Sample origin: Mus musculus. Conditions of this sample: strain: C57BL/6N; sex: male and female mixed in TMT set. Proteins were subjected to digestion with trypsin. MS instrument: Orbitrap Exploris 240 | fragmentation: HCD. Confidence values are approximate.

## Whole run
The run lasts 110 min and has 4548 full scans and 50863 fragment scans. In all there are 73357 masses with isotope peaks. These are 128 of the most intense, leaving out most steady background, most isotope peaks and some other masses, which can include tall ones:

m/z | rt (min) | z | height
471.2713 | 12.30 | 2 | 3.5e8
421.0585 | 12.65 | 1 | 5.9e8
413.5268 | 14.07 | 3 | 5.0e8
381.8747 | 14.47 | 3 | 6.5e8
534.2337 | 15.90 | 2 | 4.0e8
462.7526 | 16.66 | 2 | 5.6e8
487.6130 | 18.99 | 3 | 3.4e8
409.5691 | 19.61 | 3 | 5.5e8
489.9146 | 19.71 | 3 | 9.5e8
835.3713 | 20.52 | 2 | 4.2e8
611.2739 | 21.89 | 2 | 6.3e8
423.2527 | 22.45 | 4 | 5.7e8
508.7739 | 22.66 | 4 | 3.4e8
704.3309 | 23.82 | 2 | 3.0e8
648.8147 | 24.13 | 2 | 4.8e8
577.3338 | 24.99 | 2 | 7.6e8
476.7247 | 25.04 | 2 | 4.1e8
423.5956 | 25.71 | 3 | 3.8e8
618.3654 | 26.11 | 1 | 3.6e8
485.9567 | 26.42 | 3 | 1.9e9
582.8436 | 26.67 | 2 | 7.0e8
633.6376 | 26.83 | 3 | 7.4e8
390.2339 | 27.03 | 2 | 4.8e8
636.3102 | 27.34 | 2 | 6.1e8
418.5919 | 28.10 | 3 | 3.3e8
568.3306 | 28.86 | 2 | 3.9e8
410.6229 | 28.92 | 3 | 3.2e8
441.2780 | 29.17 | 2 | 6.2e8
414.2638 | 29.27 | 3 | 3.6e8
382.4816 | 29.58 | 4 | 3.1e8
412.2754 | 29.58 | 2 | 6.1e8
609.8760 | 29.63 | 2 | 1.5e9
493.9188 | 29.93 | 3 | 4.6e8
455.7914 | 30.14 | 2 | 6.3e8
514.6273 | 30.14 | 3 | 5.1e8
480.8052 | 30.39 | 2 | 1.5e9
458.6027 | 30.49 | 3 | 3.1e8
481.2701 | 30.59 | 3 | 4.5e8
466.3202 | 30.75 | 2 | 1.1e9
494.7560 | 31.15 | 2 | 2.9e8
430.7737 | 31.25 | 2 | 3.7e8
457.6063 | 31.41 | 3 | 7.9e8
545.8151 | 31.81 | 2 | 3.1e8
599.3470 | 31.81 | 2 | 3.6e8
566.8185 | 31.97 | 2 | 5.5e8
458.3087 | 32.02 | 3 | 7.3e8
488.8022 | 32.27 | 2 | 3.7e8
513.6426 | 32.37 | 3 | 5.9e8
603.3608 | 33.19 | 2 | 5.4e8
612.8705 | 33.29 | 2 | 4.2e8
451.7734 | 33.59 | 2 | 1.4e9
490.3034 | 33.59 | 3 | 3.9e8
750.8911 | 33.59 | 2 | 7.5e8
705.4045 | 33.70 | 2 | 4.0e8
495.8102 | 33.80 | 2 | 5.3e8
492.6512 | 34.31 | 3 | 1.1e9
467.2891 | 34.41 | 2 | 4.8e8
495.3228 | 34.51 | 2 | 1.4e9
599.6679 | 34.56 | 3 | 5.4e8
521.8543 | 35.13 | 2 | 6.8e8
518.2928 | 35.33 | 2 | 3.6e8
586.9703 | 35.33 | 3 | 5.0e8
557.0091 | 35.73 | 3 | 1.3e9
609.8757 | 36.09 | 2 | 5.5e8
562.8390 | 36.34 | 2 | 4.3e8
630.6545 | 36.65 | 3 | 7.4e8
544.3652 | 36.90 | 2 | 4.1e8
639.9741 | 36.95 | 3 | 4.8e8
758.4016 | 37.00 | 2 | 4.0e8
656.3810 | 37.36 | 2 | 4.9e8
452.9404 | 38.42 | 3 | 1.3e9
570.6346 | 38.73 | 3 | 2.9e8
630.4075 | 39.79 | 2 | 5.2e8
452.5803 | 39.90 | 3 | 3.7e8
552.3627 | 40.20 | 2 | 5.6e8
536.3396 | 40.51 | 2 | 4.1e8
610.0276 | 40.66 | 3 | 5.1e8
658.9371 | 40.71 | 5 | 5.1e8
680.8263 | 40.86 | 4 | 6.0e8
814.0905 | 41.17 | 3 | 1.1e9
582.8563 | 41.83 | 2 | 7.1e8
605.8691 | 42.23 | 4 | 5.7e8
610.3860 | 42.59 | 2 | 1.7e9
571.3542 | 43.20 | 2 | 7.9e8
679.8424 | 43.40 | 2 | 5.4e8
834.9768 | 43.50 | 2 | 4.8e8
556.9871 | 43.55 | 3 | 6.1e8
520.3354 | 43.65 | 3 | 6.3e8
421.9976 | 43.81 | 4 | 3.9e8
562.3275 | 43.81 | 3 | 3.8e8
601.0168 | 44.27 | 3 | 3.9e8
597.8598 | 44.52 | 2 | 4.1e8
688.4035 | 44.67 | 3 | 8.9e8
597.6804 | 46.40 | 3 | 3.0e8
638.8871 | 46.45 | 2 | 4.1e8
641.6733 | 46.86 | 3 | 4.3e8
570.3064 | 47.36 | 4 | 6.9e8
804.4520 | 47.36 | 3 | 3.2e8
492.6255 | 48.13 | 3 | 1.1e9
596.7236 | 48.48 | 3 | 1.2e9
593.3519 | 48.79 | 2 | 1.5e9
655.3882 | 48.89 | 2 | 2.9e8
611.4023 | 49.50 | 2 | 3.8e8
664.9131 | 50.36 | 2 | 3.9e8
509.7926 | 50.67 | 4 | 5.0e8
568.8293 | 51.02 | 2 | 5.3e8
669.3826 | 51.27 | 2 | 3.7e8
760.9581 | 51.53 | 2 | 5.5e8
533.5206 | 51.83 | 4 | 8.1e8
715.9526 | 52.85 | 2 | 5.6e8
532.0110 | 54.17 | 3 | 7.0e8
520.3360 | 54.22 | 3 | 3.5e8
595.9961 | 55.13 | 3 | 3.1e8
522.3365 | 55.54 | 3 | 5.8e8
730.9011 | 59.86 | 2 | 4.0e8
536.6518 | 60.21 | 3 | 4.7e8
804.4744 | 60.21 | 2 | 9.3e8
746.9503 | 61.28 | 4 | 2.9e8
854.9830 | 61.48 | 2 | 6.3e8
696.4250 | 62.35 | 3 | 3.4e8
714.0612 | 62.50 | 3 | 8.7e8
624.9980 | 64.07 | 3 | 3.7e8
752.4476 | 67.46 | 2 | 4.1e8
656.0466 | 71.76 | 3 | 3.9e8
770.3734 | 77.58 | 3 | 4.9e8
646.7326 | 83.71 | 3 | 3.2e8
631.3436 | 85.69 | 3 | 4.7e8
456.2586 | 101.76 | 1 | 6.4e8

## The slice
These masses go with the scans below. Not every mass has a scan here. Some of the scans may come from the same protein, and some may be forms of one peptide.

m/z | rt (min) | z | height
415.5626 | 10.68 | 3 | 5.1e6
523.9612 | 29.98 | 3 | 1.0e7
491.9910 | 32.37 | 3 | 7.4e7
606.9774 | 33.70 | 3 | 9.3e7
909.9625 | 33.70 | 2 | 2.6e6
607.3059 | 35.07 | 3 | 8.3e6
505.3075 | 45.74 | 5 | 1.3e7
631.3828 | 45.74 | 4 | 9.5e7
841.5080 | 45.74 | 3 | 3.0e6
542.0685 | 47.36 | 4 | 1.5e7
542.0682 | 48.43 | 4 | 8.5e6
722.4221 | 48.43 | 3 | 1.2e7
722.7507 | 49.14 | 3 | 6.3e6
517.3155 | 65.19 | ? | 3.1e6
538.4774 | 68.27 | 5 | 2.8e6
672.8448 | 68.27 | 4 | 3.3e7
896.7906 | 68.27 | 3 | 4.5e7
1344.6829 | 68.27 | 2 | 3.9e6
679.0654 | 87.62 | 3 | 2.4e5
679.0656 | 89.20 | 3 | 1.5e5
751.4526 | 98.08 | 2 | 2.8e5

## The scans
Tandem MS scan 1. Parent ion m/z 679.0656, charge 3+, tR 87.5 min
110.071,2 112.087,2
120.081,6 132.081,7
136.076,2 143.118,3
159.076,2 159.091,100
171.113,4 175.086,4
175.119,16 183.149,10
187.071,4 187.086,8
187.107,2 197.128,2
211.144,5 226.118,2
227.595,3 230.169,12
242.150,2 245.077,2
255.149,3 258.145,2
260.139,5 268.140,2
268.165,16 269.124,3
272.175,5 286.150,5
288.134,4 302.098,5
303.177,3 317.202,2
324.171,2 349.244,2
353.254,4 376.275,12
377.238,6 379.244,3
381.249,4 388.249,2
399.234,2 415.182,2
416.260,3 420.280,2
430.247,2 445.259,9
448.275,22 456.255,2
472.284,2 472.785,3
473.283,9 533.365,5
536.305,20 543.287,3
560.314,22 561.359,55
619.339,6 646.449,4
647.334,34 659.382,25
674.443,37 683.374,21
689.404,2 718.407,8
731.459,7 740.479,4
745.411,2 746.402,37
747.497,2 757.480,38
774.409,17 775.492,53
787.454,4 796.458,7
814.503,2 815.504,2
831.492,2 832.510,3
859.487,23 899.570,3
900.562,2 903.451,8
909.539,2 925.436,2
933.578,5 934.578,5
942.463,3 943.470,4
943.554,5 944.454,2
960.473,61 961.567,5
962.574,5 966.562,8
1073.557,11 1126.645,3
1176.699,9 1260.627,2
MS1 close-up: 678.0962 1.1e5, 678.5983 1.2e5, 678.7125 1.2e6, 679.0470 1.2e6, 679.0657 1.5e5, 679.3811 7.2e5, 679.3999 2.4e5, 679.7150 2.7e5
Possible sequences:
  [TMT6plex]-SAGW[Oxidation]VIPIGLLFC[Carbamidomethyl]K[TMT6plex] 90%
Source protein: Serotransferrin (Tf, Q921I1)
Peak assignments:
  159.09 imm(W)
  746.40 b5
  647.33 b4
  859.49 b6
  683.37 y3
  536.31 y2
  268.17 internal PIG
  376.28 y1
  230.17 cleaved tag
  445.26 b3
  1176.70 y8
  718.41 a5
  966.56 y6
  796.46 y4
  619.34 a4
  120.08 imm(F)
  381.25 internal IPIG
  787.45 y11-NH3(2+)
  1126.65 b9
  831.49 a6
  909.54 y5
  317.20 b1

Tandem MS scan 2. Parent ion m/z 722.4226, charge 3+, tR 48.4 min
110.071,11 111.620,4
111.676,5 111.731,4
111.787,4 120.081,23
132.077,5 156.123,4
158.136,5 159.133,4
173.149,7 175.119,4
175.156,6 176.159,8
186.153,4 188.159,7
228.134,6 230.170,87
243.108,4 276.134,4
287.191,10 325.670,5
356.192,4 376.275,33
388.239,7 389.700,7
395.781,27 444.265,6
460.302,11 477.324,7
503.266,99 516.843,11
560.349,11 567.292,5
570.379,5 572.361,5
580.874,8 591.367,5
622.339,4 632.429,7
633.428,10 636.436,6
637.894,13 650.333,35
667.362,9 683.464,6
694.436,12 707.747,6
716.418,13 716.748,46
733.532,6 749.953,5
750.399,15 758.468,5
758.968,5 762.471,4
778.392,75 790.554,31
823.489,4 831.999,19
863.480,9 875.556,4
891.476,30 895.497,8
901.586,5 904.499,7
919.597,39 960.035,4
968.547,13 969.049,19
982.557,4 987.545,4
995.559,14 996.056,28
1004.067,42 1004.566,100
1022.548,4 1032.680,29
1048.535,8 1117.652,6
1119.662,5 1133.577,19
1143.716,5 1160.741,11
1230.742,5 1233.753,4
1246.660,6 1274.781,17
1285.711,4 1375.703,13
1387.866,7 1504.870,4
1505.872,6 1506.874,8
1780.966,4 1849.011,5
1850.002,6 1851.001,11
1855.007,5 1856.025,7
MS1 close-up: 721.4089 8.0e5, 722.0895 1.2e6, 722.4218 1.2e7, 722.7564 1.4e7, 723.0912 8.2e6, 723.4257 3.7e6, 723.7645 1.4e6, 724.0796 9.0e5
Possible sequences:
  [TMT6plex]-GTDFQLNQLEGK[TMT6plex]K[TMT6plex] 99%
Source protein: Serotransferrin (Tf, Q921I1)
Peak assignments:
  503.27 b3
  230.17 cleaved tag
  778.39 b5
  716.75 precursor-NH3(3+)
  919.60 y4
  650.33 b4
  376.28 y1
  790.55 y3
  891.48 b6
  1032.68 y5
  395.78 y3(2+)
  120.08 imm(F)
  832.00 y10(2+)
  1133.58 b8
  1274.78 y7
  750.40 a5
  637.89 y7(2+)
  1375.70 b10
  716.42 precursor-H2O(3+)
  694.44 y8(2+)
  516.84 y5(2+)
  460.30 y4(2+)
  1160.74 y6
  287.19 b1
  863.48 a6
  895.50 b12(2+)
  580.87 y6(2+)
  388.24 b2
  1387.87 y8
  228.13 internal LN
  1246.66 b9
  733.53 y2
  901.59 y4-H2O
  758.97 y9(2+) M+1
  572.36 y6-NH3(2+)
  1143.72 y6-NH3
  758.47 y9(2+)
  749.95 y9-NH3(2+)
  243.11 internal NQ
  823.49 y10-NH3(2+)
  622.34 a4
  356.19 internal QLN
  276.13 internal FQ

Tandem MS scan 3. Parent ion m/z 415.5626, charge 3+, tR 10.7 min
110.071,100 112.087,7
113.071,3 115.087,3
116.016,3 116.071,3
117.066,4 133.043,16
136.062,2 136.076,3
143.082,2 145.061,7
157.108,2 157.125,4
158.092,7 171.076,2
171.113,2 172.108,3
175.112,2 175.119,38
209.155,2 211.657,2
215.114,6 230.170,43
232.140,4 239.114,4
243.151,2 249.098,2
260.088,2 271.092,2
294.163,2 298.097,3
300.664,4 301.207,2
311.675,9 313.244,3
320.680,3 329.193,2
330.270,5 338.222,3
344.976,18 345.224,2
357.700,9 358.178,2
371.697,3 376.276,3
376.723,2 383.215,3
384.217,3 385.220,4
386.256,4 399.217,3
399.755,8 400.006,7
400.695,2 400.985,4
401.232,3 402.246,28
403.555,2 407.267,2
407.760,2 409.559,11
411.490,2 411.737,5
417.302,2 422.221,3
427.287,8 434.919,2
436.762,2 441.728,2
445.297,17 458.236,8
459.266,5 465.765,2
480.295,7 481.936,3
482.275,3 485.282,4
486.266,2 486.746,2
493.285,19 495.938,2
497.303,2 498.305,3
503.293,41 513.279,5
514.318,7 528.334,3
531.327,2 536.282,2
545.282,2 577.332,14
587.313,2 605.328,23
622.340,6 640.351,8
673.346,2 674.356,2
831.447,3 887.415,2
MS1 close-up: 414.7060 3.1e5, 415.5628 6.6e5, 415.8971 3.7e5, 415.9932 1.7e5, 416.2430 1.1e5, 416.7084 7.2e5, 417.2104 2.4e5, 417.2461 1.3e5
Possible sequences:
  K[TMT6plex]SC[Carbamidomethyl]HTGLGR 95%
Source protein: Serotransferrin (Tf, Q921I1)
Peak assignments:
  110.07 imm(H)
  230.17 cleaved tag
  503.29 y5
  175.12 y1
  402.25 y4
  605.33 b3
  445.30 b2
  133.04 imm(C(cam))
  577.33 a3
  409.56 precursor-H2O(3+)
  311.68 y6-H2O(2+)
  427.29 b2-H2O
  640.35 y6
  112.09 imm(R-NH3)
  158.09 y1-NH3
  622.34 y6-H2O
  215.11 y2-NH3
  330.27 a1
  485.28 y5-H2O
  239.11 internal HT
  232.14 y2
  385.22 y4-NH3
  298.10 internal C[Carbamidomethyl]H
  320.68 y6(2+)
  371.70 b4(2+)
  422.22 b5(2+)
  157.11 y1-H2O
  417.30 a2
  294.16 b3-H2O(2+)
  587.31 b3-H2O
  887.42 y8
  171.11 internal GL
  441.73 b6-H2O(2+)
  345.22 y3
  486.27 y5-NH3
  400.70 y7(2+)

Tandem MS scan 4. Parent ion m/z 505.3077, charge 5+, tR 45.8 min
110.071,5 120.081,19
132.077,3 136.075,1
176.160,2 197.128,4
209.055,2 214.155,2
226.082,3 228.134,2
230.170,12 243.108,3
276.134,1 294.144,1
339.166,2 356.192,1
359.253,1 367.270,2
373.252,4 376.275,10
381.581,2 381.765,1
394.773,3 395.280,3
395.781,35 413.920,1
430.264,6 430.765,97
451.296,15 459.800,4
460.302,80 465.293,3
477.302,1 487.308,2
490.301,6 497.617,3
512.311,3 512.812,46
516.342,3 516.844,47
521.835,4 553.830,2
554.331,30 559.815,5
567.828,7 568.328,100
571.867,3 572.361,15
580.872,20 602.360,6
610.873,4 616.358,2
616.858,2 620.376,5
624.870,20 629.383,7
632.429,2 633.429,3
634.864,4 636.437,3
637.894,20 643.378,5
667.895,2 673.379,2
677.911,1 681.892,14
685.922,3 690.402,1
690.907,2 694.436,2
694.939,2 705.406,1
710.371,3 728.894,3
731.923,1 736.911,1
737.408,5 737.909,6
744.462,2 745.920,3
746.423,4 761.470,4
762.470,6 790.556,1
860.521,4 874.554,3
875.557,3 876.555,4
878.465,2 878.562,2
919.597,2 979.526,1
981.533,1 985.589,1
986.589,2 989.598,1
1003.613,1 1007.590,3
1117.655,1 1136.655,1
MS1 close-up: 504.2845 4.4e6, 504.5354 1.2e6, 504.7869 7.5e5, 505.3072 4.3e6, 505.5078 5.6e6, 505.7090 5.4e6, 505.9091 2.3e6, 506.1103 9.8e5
Against scan 2, this peptide measures about 357.26 Da heavier. The peaks in common include that scan's y3, y3(2+), y4, y4(2+), y5(2+), y6(2+), y7(2+) and y8(2+). Moved by the same mass: scan 2's b3 to 860.52 (b4 here), b4 to 1007.59 (b5 here).
Possible sequences:
  [TMT6plex]-K[TMT6plex]GTDFQLNQLEGK[TMT6plex]K[TMT6plex] 99%
Source protein: Serotransferrin (Tf, Q921I1)
Peak assignments:
  568.33 b6(2+)
  430.77 b4(2+)
  460.30 y4(2+)
  516.84 y5(2+)
  395.78 y3(2+)
  624.87 b7(2+)
  580.87 y6(2+)
  637.89 y7(2+)
  120.08 imm(F)
  451.30 y4-H2O(2+)
  572.36 y6-NH3(2+)
  681.89 b8(2+)
  230.17 cleaved tag
  376.28 y1
  629.38 y7-NH3(2+)
  737.91 b9-NH3(2+) M+1
  737.41 b9-NH3(2+)
  559.82 b6-NH3(2+)
  746.42 b9(2+) M+1
  860.52 b4
  373.25 b3(2+)
  745.92 b9(2+)
  1007.59 b5
  243.11 internal NQ
  685.92 y8-NH3(2+)
  571.87 y6-H2O(2+)
  228.13 internal LN
  616.86 b7-NH3(2+) M+1
  694.94 y8(2+) M+1
  694.44 y8(2+)
  673.38 b8-NH3(2+)
  919.60 y4
  616.36 b7-NH3(2+)
  367.27 y2(2+)
  356.19 internal QLN
  736.91 b9-H2O(2+)
  276.13 internal FQ
  790.56 y3

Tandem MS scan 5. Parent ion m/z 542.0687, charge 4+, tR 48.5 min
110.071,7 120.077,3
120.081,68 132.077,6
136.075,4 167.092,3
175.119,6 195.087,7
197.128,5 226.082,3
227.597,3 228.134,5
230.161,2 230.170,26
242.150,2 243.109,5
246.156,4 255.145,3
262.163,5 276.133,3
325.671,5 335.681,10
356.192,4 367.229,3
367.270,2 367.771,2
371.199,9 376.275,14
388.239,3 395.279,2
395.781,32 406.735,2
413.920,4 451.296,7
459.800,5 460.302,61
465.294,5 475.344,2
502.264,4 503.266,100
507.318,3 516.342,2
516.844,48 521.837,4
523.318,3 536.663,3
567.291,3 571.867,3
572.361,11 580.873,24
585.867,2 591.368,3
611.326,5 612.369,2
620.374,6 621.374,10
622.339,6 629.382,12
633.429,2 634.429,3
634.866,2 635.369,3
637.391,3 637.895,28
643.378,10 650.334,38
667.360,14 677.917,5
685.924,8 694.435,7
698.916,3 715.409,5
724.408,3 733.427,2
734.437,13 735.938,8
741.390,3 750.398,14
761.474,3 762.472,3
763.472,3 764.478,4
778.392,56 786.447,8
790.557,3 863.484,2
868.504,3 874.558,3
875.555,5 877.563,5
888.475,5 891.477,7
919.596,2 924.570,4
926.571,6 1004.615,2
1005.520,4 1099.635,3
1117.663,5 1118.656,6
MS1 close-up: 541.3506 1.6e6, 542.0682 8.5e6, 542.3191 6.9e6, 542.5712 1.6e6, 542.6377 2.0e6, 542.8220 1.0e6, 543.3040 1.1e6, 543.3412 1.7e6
Same neutral mass as scan 2, in a different charge state and at about the same time. Shared peaks include scan 2's y3, y3(2+), y4, y4(2+), y5(2+), y6(2+), y7(2+) and y8(2+).
Possible sequences:
  [TMT6plex]-GTDFQLNQLEGK[TMT6plex]K[TMT6plex] 99%
Source protein: Serotransferrin (Tf, Q921I1)
Peak assignments:
  503.27 b3
  120.08 imm(F)
  460.30 y4(2+)
  778.39 b5
  516.84 y5(2+)
  650.33 b4
  395.78 y3(2+)
  637.90 y7(2+)
  230.17 cleaved tag
  580.87 y6(2+)
  376.28 y1
  750.40 a5
  629.38 y7-NH3(2+)
  572.36 y6-NH3(2+)
  685.92 y8-NH3(2+)
  451.30 y4-H2O(2+)
  891.48 b6
  694.44 y8(2+)
  622.34 a4
  243.11 internal NQ
  228.13 internal LN
  356.19 internal QLN
  1005.52 b7
  790.56 y3
  388.24 b2
  571.87 y6-H2O(2+)
  276.13 internal FQ
  919.60 y4
  863.48 a6
  242.15 internal QL
  367.27 y2(2+)

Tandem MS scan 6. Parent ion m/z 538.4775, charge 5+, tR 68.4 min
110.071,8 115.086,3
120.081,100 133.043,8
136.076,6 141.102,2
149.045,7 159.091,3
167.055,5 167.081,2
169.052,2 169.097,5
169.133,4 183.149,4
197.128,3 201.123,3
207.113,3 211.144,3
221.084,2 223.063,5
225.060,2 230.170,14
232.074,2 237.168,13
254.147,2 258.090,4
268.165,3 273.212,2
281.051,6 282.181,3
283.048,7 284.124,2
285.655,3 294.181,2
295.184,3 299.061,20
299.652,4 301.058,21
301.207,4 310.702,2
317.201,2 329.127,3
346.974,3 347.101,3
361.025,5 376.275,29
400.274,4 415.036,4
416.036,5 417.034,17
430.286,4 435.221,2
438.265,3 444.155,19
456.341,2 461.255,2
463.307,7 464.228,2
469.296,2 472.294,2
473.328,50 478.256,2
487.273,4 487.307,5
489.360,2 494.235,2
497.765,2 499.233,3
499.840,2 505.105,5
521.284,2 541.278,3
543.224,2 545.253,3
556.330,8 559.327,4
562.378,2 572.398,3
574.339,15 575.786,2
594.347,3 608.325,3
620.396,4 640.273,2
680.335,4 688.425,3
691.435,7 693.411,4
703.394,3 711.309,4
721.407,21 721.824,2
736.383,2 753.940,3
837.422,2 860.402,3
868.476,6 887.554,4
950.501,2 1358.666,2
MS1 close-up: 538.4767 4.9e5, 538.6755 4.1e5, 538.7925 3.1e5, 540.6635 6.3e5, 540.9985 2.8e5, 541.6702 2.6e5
Possible sequences:
  [TMT6plex]-AVSSFFSGSC[Carbamidomethyl]VPC[Carbamidomethyl]ADPVAFPK[TMT6plex] 99%
Source protein: Serotransferrin (Tf, Q921I1)
Peak assignments:
  120.08 imm(F)
  473.33 y2
  376.28 y1
  721.41 b5
  444.16 internal PC[Carbamidomethyl]AD
  574.34 b4
  230.17 cleaved tag
  237.17 y2(2+)
  556.33 b4-H2O
  133.04 imm(C(cam))
  691.44 y4
  868.48 b6
  487.31 b3
  620.40 y3
  693.41 a5
  887.55 y6
  301.21 b1
  169.13 internal VP-CO
  400.27 b2
  258.09 internal PC[Carbamidomethyl]
  268.17 internal PVA
  329.13 internal PC[Carbamidomethyl]A
  347.10 internal C[Carbamidomethyl]AD
  197.13 internal VP
  703.39 b5-H2O
  608.33 y9-H2O(2+)
  310.70 y3(2+)
  640.27 internal PC[Carbamidomethyl]ADPV
  232.07 internal C[Carbamidomethyl]A
  1358.67 b11
  273.21 a1
  284.12 internal ADP
  469.30 b3-H2O

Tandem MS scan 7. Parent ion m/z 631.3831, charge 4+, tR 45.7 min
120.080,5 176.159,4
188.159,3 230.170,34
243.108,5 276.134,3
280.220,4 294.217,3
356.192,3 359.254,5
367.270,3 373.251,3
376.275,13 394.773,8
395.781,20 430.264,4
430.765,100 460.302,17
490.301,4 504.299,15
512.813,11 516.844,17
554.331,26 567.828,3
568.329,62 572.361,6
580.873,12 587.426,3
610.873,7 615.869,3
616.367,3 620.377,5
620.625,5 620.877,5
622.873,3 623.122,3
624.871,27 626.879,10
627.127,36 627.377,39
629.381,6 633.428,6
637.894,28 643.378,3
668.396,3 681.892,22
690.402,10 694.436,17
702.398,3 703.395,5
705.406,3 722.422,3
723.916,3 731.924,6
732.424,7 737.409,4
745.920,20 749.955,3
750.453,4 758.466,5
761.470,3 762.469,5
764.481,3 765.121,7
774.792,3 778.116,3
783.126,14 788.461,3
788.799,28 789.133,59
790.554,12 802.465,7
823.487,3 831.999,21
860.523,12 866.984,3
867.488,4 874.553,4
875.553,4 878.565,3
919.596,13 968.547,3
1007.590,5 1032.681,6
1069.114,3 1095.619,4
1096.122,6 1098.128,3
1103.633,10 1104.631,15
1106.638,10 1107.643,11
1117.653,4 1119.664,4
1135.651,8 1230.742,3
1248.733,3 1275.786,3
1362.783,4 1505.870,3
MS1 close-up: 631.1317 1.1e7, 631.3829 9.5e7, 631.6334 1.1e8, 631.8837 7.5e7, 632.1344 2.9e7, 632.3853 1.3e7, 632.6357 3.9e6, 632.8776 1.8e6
The same neutral mass as scan 4, at another charge and at about the same time. Shared peaks include that scan's y3, y3(2+), y4, y4(2+), y5(2+), y6(2+), y7(2+) and y8(2+).
Possible sequences:
  [TMT6plex]-K[TMT6plex]GTDFQLNQLEGK[TMT6plex]K[TMT6plex] 99%
Source protein: Serotransferrin (Tf, Q921I1)
Peak assignments:
  430.77 b4(2+)
  568.33 b6(2+)
  627.38 precursor-NH3(4+) M+1
  627.13 precursor-NH3(4+)
  230.17 cleaved tag
  637.89 y7(2+)
  624.87 b7(2+)
  681.89 b8(2+)
  832.00 y10(2+)
  395.78 y3(2+)
  745.92 b9(2+)
  694.44 y8(2+)
  516.84 y5(2+)
  460.30 y4(2+)
  504.30 b5(2+)
  376.28 y1
  919.60 y4
  580.87 y6(2+)
  790.55 y3
  860.52 b4
  626.88 precursor-H2O(4+)
  1135.65 b6
  802.47 b10(2+)
  572.36 y6-NH3(2+)
  1032.68 y5
  629.38 y7-NH3(2+)
  758.47 y9(2+)
  1007.59 b5
  243.11 internal NQ
  120.08 imm(F)
  737.41 b9-NH3(2+)
  750.45 y9-NH3(2+) M+1
  1362.78 b8
  867.49 b11(2+) M+1
  294.22 b1(2+)
  356.19 internal QLN
  616.37 b7-H2O(2+) M+1
  276.13 internal FQ
  866.98 b11(2+)
  749.96 y9-NH3(2+)
  968.55 y13(2+)
  1248.73 b7
  373.25 b3(2+)
  615.87 b7-H2O(2+)
  367.27 y2(2+)
  587.43 b1
  823.49 y10-NH3(2+)

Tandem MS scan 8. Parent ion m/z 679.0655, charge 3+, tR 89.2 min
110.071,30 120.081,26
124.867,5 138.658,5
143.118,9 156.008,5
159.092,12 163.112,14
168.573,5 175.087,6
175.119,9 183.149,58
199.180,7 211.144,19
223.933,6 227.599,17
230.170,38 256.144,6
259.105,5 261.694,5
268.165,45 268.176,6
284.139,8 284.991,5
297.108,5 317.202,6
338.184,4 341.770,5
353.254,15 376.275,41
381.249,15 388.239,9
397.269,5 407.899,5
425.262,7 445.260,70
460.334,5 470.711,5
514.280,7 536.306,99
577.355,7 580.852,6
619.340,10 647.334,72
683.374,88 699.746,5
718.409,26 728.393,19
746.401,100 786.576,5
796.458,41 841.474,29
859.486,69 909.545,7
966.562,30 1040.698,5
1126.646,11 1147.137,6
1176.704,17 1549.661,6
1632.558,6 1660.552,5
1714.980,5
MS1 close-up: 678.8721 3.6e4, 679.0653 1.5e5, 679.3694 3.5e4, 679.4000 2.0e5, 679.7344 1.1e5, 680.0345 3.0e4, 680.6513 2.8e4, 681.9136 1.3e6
Same precursor as scan 1, but 2 min later. The peaks in common include that scan's b9, y1, y2, y3, y4, y5, y6 and y8.
Possible sequences:
  [TMT6plex]-SAGW[Oxidation]VIPIGLLFC[Carbamidomethyl]K[TMT6plex] 90%
Source protein: Serotransferrin (Tf, Q921I1)
Peak assignments:
  746.40 b5
  536.31 y2
  683.37 y3
  647.33 b4
  445.26 b3
  859.49 b6
  183.15 internal IP-CO
  268.17 internal PIG
  796.46 y4
  376.28 y1
  230.17 cleaved tag
  966.56 y6
  841.47 b6-H2O
  120.08 imm(F)
  718.41 a5
  728.39 b5-H2O
  211.14 internal IP
  1176.70 y8
  381.25 internal IPIG
  159.09 imm(W)
  1126.65 b9
  619.34 a4
  388.24 b2
  909.55 y5
  317.20 b1

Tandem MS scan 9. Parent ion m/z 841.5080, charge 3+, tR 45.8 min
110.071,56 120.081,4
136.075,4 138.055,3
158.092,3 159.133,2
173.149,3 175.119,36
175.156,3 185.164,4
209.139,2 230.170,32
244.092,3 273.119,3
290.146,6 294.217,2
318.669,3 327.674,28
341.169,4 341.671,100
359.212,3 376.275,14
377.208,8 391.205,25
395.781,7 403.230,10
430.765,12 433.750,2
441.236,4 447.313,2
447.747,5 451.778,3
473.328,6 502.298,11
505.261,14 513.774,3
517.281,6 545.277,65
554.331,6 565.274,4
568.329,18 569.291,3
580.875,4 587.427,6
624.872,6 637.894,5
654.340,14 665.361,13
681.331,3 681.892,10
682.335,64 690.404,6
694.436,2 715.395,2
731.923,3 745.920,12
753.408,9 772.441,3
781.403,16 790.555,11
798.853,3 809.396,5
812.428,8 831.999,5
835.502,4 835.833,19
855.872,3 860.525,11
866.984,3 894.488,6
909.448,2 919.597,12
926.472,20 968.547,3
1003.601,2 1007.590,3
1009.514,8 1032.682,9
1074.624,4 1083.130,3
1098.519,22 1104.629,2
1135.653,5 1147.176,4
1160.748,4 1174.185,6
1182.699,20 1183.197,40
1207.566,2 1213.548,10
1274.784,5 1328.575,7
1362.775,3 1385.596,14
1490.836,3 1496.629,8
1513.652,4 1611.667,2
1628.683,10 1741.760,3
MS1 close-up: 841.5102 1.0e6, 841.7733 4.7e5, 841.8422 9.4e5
Same neutral mass as scan 4, in a different charge state and at about the same time. Recurring here: scan 4's b9(2+), y1, y3, y3(2+), y4, y6(2+), y7(2+) and y8(2+).
Possible sequences:
  [TMT6plex]-K[TMT6plex]GTDFQLNQLEGK[TMT6plex]K[TMT6plex] 99%
Source protein: Serotransferrin (Tf, Q921I1)
Peak assignments:
  230.17 cleaved tag
  835.83 precursor-NH3(3+)
  568.33 b6(2+)
  376.28 y1
  919.60 y4
  430.77 b4(2+)
  745.92 b9(2+)
  790.56 y3
  860.53 b4
  681.89 b8(2+)
  1032.68 y5
  395.78 y3(2+)
  624.87 b7(2+)
  587.43 b1
  832.00 y10(2+)
  1274.78 y7
  1135.65 b6
  637.89 y7(2+)
  835.50 precursor-H2O(3+)
  120.08 imm(F)
  1160.75 y6
  580.88 y6(2+)
  1362.78 b8
  1007.59 b5
  866.98 b11(2+)
  968.55 y13(2+)
  1490.84 b9
  694.44 y8(2+)
  294.22 b1(2+)

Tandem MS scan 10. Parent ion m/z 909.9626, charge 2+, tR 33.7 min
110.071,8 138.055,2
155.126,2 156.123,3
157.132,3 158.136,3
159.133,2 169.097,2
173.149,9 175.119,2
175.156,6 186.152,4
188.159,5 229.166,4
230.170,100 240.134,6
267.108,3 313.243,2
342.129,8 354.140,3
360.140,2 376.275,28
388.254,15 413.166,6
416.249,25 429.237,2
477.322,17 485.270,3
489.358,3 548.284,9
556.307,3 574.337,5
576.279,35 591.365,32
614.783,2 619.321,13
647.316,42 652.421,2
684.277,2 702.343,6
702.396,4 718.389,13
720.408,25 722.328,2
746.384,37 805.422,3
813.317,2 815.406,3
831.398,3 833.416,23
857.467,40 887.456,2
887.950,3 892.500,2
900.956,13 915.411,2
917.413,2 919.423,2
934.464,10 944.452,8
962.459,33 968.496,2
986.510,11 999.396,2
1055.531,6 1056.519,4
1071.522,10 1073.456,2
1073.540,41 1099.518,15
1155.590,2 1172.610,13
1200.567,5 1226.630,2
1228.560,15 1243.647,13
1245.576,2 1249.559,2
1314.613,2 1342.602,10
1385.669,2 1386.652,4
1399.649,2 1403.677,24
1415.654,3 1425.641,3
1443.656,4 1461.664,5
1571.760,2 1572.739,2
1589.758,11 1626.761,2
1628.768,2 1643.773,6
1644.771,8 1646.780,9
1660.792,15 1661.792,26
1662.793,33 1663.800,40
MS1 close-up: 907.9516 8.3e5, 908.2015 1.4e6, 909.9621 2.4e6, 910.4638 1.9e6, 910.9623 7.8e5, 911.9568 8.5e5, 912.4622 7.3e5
Possible sequences:
  [TMT6plex]-WC[Carbamidomethyl]AVSEHENTK[TMT6plex] 99%
Source protein: Serotransferrin (Tf, Q921I1)
Peak assignments:
  230.17 cleaved tag
  647.32 b3
  1073.54 y7
  857.47 y5
  746.38 b4
  576.28 b2
  962.46 b6
  591.37 y3
  376.28 y1
  720.41 y4
  416.25 b1
  1403.68 y10
  833.42 b5
  477.32 y2
  1099.52 b7
  388.25 a1
  1228.56 b8
  1243.65 y9
  619.32 a3
  900.96 precursor-H2O(2+)
  718.39 a4
  1172.61 y8
  986.51 y6
  1071.52 a7
  934.46 a6
  1342.60 b9
  548.28 a2
  944.45 b6-H2O
  110.07 imm(H)
  1055.53 y7-H2O
  702.34 y10(2+)
  574.34 y3-NH3
  1200.57 a8
  1443.66 b10
  1056.52 y7-NH3
  702.40 y4-H2O
  1386.65 y10-NH3
  805.42 a5
  815.41 b5-H2O
  267.11 internal EH
  354.14 internal SEH
  1415.65 a10
  1425.64 b10-H2O
  429.24 y5(2+)
  968.50 y6-H2O
  1385.67 y10-H2O
  614.78 b8(2+)
  1155.59 y8-NH3
  1226.63 y9-NH3
  722.33 b10(2+)
  1314.61 a9

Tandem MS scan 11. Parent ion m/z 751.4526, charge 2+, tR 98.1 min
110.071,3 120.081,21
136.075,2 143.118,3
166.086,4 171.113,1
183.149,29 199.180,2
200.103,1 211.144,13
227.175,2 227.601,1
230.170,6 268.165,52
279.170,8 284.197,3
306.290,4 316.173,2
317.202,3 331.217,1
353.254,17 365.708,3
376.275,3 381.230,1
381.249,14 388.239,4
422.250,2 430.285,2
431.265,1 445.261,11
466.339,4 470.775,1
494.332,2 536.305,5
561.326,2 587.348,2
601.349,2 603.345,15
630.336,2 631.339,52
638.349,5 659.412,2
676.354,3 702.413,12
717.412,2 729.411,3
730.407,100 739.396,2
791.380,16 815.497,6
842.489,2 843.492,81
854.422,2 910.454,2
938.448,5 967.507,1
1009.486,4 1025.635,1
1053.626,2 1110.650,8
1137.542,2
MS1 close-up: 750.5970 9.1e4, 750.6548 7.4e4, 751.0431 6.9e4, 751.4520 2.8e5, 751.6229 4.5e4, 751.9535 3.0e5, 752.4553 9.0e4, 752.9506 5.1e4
Relative to scan 8, this peptide measures about 533.28 Da lighter. Shared peaks include that scan's b1, b2 and b3.
Possible sequences:
  [TMT6plex]-SAGWVIPIGLLF 99%
Source protein: Serotransferrin (Tf, Q921I1)
Peak assignments:
  730.41 b5
  843.49 b6
  268.17 internal PIG
  631.34 b4
  183.15 internal IP-CO
  120.08 imm(F)
  603.35 a4
  381.25 internal IPIG
  211.14 internal IP
  702.41 a5
  445.26 b3
  1110.65 b9
  279.17 y2
  815.50 a6
  230.17 cleaved tag
  388.24 b2
  166.09 y1
  284.20 internal IGL
  317.20 b1
  143.12 internal IG-CO
  1053.63 b8
  199.18 internal LL-CO
  494.33 internal PIGLL
  659.41 y6
  227.18 internal LL
  171.11 internal IG
  431.27 y4-H2O
  1025.64 a8

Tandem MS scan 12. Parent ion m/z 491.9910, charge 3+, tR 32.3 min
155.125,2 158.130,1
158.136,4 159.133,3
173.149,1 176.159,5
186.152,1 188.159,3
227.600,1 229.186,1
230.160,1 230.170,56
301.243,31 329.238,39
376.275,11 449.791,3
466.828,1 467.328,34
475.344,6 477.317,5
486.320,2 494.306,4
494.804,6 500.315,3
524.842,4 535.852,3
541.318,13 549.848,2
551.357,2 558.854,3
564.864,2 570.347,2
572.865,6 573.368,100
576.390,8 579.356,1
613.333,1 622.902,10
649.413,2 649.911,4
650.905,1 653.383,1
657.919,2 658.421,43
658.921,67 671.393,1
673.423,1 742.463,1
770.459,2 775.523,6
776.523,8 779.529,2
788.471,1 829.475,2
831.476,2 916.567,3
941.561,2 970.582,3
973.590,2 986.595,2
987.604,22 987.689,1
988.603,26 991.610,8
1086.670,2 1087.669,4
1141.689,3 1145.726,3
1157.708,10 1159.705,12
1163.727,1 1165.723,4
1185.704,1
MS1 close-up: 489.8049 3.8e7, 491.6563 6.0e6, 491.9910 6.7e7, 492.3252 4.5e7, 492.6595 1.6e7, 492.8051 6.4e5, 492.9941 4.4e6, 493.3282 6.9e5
Possible sequences:
  [TMT6plex]-VPDK[TMT6plex]TVK[TMT6plex] 99%
Source protein: Serotransferrin (Tf, Q921I1)
Peak assignments:
  573.37 y6(2+)
  230.17 cleaved tag
  329.24 b1
  467.33 y4(2+)
  301.24 a1
  541.32 b3
  376.28 y1
  576.39 y3
  475.34 y2
  524.84 y5(2+)
  500.32 b5(2+)
  449.79 b4(2+)
  1145.73 y6
  549.85 b6(2+)
  770.46 internal PDK[TMT6plex]TV
  570.35 internal PDK[TMT6plex]
  486.32 precursor-NH3(3+)
  671.39 internal PDK[TMT6plex]T

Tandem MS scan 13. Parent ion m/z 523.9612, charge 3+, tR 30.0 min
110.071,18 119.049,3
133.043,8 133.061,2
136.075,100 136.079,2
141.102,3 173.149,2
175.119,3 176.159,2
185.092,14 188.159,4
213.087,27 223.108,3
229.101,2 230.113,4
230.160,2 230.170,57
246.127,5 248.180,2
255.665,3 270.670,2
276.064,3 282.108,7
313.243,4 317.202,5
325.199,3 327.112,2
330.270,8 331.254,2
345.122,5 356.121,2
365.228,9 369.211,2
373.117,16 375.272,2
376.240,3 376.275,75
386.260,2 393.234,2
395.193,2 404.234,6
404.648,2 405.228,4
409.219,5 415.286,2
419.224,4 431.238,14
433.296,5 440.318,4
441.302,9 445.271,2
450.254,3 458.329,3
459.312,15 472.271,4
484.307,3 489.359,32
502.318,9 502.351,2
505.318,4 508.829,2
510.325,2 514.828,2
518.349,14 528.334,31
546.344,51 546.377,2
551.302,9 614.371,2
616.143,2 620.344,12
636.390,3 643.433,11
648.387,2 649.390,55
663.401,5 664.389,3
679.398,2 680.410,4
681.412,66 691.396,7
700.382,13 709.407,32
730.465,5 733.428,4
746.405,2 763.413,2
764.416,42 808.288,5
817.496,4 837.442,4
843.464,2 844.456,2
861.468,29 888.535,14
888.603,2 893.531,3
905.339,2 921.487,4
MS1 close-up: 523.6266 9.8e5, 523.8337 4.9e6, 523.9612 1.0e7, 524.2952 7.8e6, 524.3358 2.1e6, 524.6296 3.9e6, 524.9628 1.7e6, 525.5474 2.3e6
Possible sequences:
  K[TMT6plex]TSYPDC[Carbamidomethyl]IK[TMT6plex] 90%
  [TMT6plex]-KTSYPDC[Carbamidomethyl]IK[TMT6plex] 5%
Source protein: Serotransferrin (Tf, Q921I1)
Peak assignments under the best match:
  136.08 imm(Y)
  376.28 y1
  681.41 a4
  230.17 cleaved tag
  649.39 y3
  546.34 b3
  764.42 y4
  709.41 b4
  489.36 y2
  528.33 b3-H2O
  861.47 y5
  213.09 internal PD
  373.12 internal PDC[Carbamidomethyl]
  459.31 b2
  185.09 internal PD-CO
  518.35 a3
  431.24 y5(2+)
  441.30 b2-H2O
  133.04 imm(C(cam))
  330.27 a1
  691.40 b4-H2O
  921.49 b6
  325.20 y3(2+)
  276.06 internal DC[Carbamidomethyl]
  746.41 y4-H2O
  843.46 y5-H2O
  230.16 b2(2+)

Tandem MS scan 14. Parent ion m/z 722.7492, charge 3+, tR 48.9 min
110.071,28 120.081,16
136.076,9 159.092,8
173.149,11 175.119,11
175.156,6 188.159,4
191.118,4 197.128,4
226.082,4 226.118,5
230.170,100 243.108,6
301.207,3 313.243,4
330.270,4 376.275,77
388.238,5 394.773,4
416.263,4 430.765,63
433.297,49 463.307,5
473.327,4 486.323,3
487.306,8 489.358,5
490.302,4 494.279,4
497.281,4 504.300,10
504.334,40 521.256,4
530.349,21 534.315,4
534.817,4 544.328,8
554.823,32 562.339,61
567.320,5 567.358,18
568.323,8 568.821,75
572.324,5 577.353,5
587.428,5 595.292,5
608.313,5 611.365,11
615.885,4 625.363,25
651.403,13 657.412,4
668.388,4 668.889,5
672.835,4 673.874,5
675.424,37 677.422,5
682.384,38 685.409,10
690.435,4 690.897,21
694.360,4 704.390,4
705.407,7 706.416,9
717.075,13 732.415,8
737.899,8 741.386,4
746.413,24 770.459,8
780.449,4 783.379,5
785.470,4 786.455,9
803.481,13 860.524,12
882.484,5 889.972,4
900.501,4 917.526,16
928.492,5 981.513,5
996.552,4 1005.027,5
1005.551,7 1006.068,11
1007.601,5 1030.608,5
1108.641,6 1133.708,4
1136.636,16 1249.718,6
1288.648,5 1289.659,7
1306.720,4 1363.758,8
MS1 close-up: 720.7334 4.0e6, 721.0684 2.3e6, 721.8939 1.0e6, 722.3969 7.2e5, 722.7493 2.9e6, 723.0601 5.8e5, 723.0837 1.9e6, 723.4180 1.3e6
Against scan 4, the neutral mass is about 356.28 Da lighter. Shared peaks include scan 4's b4, b4(2+), b5 and y1.
Possible sequences:
  [TMT6plex]-K[TMT6plex]GTDFQ[Deamidated]LNQLEGK[TMT6plex] 99%
Source protein: Serotransferrin (Tf, Q921I1)
Peak assignments:
  230.17 cleaved tag
  376.28 y1
  568.82 b6(2+)
  430.77 b4(2+)
  562.34 y3
  433.30 y2
  682.38 b8(2+)
  675.42 y4
  625.36 b7(2+)
  746.41 b9(2+)
  1136.64 b6
  917.53 y6
  120.08 imm(F)
  803.48 y5
  717.08 precursor-NH3(3+)
  860.52 b4
  504.30 b5(2+)
  786.46 y5-NH3
  1363.76 b8
  544.33 y3-H2O
  737.90 b9-NH3(2+)
  1108.64 a6
  1249.72 b7
  243.11 internal NQ
  1007.60 b5
  673.87 b8-NH3(2+)
  587.43 b1
  1030.61 y7
  657.41 y4-H2O
  900.50 y6-NH3
  785.47 y5-H2O
  1306.72 y9

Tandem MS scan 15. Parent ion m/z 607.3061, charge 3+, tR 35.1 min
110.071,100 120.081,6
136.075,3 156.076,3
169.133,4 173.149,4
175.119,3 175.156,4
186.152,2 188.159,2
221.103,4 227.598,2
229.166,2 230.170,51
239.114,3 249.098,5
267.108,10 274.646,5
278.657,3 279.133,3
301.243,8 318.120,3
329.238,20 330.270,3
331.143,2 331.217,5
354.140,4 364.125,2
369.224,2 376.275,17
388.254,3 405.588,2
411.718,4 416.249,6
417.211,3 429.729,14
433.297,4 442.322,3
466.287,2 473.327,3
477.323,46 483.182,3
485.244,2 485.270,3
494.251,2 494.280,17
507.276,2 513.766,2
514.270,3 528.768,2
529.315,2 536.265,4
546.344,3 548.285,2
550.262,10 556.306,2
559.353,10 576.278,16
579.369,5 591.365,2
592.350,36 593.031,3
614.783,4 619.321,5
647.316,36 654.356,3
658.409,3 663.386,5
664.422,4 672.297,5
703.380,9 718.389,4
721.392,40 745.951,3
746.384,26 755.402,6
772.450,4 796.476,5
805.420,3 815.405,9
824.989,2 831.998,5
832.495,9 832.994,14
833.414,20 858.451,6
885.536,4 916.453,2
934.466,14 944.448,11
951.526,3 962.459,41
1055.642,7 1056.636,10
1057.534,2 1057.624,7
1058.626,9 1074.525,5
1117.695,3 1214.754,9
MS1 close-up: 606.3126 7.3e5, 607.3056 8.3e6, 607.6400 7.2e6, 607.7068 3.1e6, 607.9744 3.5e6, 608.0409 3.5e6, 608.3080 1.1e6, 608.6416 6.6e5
Compared with scan 10, the neutral mass is about 0.99 Da heavier. Shared peaks include that scan's b2, b3, b4, b5, b6, b8(2+), y1 and y2. Moved by the same mass, divided by the ion's charge: scan 10's y3 to 592.35, y4 to 721.39, y5 to 858.45, y5(2+) to 429.73, y7 to 1074.53.
Possible sequences:
  [TMT6plex]-WC[Carbamidomethyl]AVSEHEN[Deamidated]TK[TMT6plex] 99%
Source protein: Serotransferrin (Tf, Q921I1)
Peak assignments:
  110.07 imm(H)
  230.17 cleaved tag
  477.32 y2
  962.46 b6
  721.39 y4
  647.32 b3
  592.35 y3
  746.38 b4
  833.41 b5
  376.28 y1
  576.28 b2
  934.47 a6
  429.73 y5(2+)
  944.45 b6-H2O
  550.26 b7(2+)
  267.11 internal EH
  703.38 y4-H2O
  815.41 b5-H2O
  416.25 b1
  858.45 y5
  619.32 a3
  249.10 internal EH-H2O
  672.30 b9(2+)
  1074.53 y7
  718.39 a4
  354.14 internal SEH
  614.78 b8(2+)
  239.11 internal EH-CO
  805.42 a5
  388.25 a1
  483.18 internal SEHE
  494.25 y6(2+)
  485.24 y6-H2O(2+)
  548.29 a2
  331.14 internal C[Carbamidomethyl]AV

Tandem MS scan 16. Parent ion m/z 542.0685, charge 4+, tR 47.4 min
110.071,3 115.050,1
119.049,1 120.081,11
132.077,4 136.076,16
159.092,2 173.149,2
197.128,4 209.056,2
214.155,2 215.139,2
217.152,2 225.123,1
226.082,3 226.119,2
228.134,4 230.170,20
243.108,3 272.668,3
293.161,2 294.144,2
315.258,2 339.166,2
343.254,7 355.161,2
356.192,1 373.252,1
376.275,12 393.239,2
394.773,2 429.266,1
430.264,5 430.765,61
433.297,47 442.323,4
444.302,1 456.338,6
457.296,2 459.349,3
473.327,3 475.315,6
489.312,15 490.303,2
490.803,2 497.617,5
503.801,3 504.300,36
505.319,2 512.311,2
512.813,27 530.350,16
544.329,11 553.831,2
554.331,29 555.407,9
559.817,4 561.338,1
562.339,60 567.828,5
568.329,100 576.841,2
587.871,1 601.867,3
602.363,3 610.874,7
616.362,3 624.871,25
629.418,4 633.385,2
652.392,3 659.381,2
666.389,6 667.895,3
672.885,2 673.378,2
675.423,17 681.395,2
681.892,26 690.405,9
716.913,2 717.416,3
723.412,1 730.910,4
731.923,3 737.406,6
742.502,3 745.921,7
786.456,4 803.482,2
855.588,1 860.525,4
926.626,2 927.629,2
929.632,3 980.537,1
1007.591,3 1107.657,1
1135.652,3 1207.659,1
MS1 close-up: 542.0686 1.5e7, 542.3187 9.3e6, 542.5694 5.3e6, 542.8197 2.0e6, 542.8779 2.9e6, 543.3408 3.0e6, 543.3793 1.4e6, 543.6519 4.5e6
Against scan 14, this peptide measures about 0.98 Da lighter. Shared peaks include that scan's b4(2+), b5, b5(2+), y1, y2, y3, y4 and y5. Shifted by that mass, divided by the ion's charge: that scan's b6 to 1135.65, b6(2+) to 568.33, b7(2+) to 624.87, b8(2+) to 681.89, b9(2+) to 745.92.
Possible sequences:
  [TMT6plex]-K[TMT6plex]GTDFQLNQLEGK[TMT6plex] 99%
Source protein: Serotransferrin (Tf, Q921I1)
Peak assignments:
  568.33 b6(2+)
  430.77 b4(2+)
  562.34 y3
  433.30 y2
  504.30 b5(2+)
  681.89 b8(2+)
  624.87 b7(2+)
  230.17 cleaved tag
  675.42 y4
  376.28 y1
  544.33 y3-H2O
  120.08 imm(F)
  745.92 b9(2+)
  737.41 b9-NH3(2+)
  559.82 b6-NH3(2+)
  786.46 y5-NH3
  860.53 b4
  228.13 internal LN
  1007.59 b5
  272.67 y3-H2O(2+)
  243.11 internal NQ
  1135.65 b6
  616.36 b7-NH3(2+)
  673.38 b8-NH3(2+)
  217.15 y2(2+)
  803.48 y5
  393.24 y5-H2O(2+)
  672.89 b8-H2O(2+)
  373.25 b3(2+)
  356.19 internal QLN
  1107.66 a6

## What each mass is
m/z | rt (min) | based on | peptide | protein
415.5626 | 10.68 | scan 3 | K[TMT6plex]SC[Carbamidomethyl]HTGLGR | Tf
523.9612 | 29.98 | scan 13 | K[TMT6plex]TSYPDC[Carbamidomethyl]IK[TMT6plex] (site uncertain) | Tf
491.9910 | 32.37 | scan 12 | [TMT6plex]-VPDK[TMT6plex]TVK[TMT6plex] | Tf
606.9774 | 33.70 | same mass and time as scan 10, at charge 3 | [TMT6plex]-WC[Carbamidomethyl]AVSEHENTK[TMT6plex] | Tf
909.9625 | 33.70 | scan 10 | [TMT6plex]-WC[Carbamidomethyl]AVSEHENTK[TMT6plex] | Tf
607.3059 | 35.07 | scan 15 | [TMT6plex]-WC[Carbamidomethyl]AVSEHEN[Deamidated]TK[TMT6plex] | Tf
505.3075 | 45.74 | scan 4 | [TMT6plex]-K[TMT6plex]GTDFQLNQLEGK[TMT6plex]K[TMT6plex] | Tf
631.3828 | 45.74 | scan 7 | [TMT6plex]-K[TMT6plex]GTDFQLNQLEGK[TMT6plex]K[TMT6plex] | Tf
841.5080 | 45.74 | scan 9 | [TMT6plex]-K[TMT6plex]GTDFQLNQLEGK[TMT6plex]K[TMT6plex] | Tf
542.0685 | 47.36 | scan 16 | [TMT6plex]-K[TMT6plex]GTDFQLNQLEGK[TMT6plex] | Tf
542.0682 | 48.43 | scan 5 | [TMT6plex]-GTDFQLNQLEGK[TMT6plex]K[TMT6plex] | Tf
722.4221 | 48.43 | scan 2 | [TMT6plex]-GTDFQLNQLEGK[TMT6plex]K[TMT6plex] | Tf
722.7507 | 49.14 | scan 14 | [TMT6plex]-K[TMT6plex]GTDFQ[Deamidated]LNQLEGK[TMT6plex] | Tf
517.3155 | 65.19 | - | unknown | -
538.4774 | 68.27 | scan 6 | [TMT6plex]-AVSSFFSGSC[Carbamidomethyl]VPC[Carbamidomethyl]ADPVAFPK[TMT6plex] | Tf
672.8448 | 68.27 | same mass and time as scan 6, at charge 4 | [TMT6plex]-AVSSFFSGSC[Carbamidomethyl]VPC[Carbamidomethyl]ADPVAFPK[TMT6plex] | Tf
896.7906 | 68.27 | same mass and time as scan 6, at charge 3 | [TMT6plex]-AVSSFFSGSC[Carbamidomethyl]VPC[Carbamidomethyl]ADPVAFPK[TMT6plex] | Tf
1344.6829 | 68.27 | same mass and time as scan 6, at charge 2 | [TMT6plex]-AVSSFFSGSC[Carbamidomethyl]VPC[Carbamidomethyl]ADPVAFPK[TMT6plex] | Tf
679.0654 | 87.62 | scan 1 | [TMT6plex]-SAGW[Oxidation]VIPIGLLFC[Carbamidomethyl]K[TMT6plex] | Tf
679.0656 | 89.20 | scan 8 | [TMT6plex]-SAGW[Oxidation]VIPIGLLFC[Carbamidomethyl]K[TMT6plex] | Tf
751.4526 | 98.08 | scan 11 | [TMT6plex]-SAGWVIPIGLLF | Tf

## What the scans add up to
- Scans 1, 2, 3, 4, 5, 6, 7, 8, 9, 10, 11, 12, 13, 14, 15 and 16: 10 peptides of Serotransferrin (Tf, Q921I1). These scans cover residues 20-37, 61-69, 122-157 and 168-188 of its 697 residues.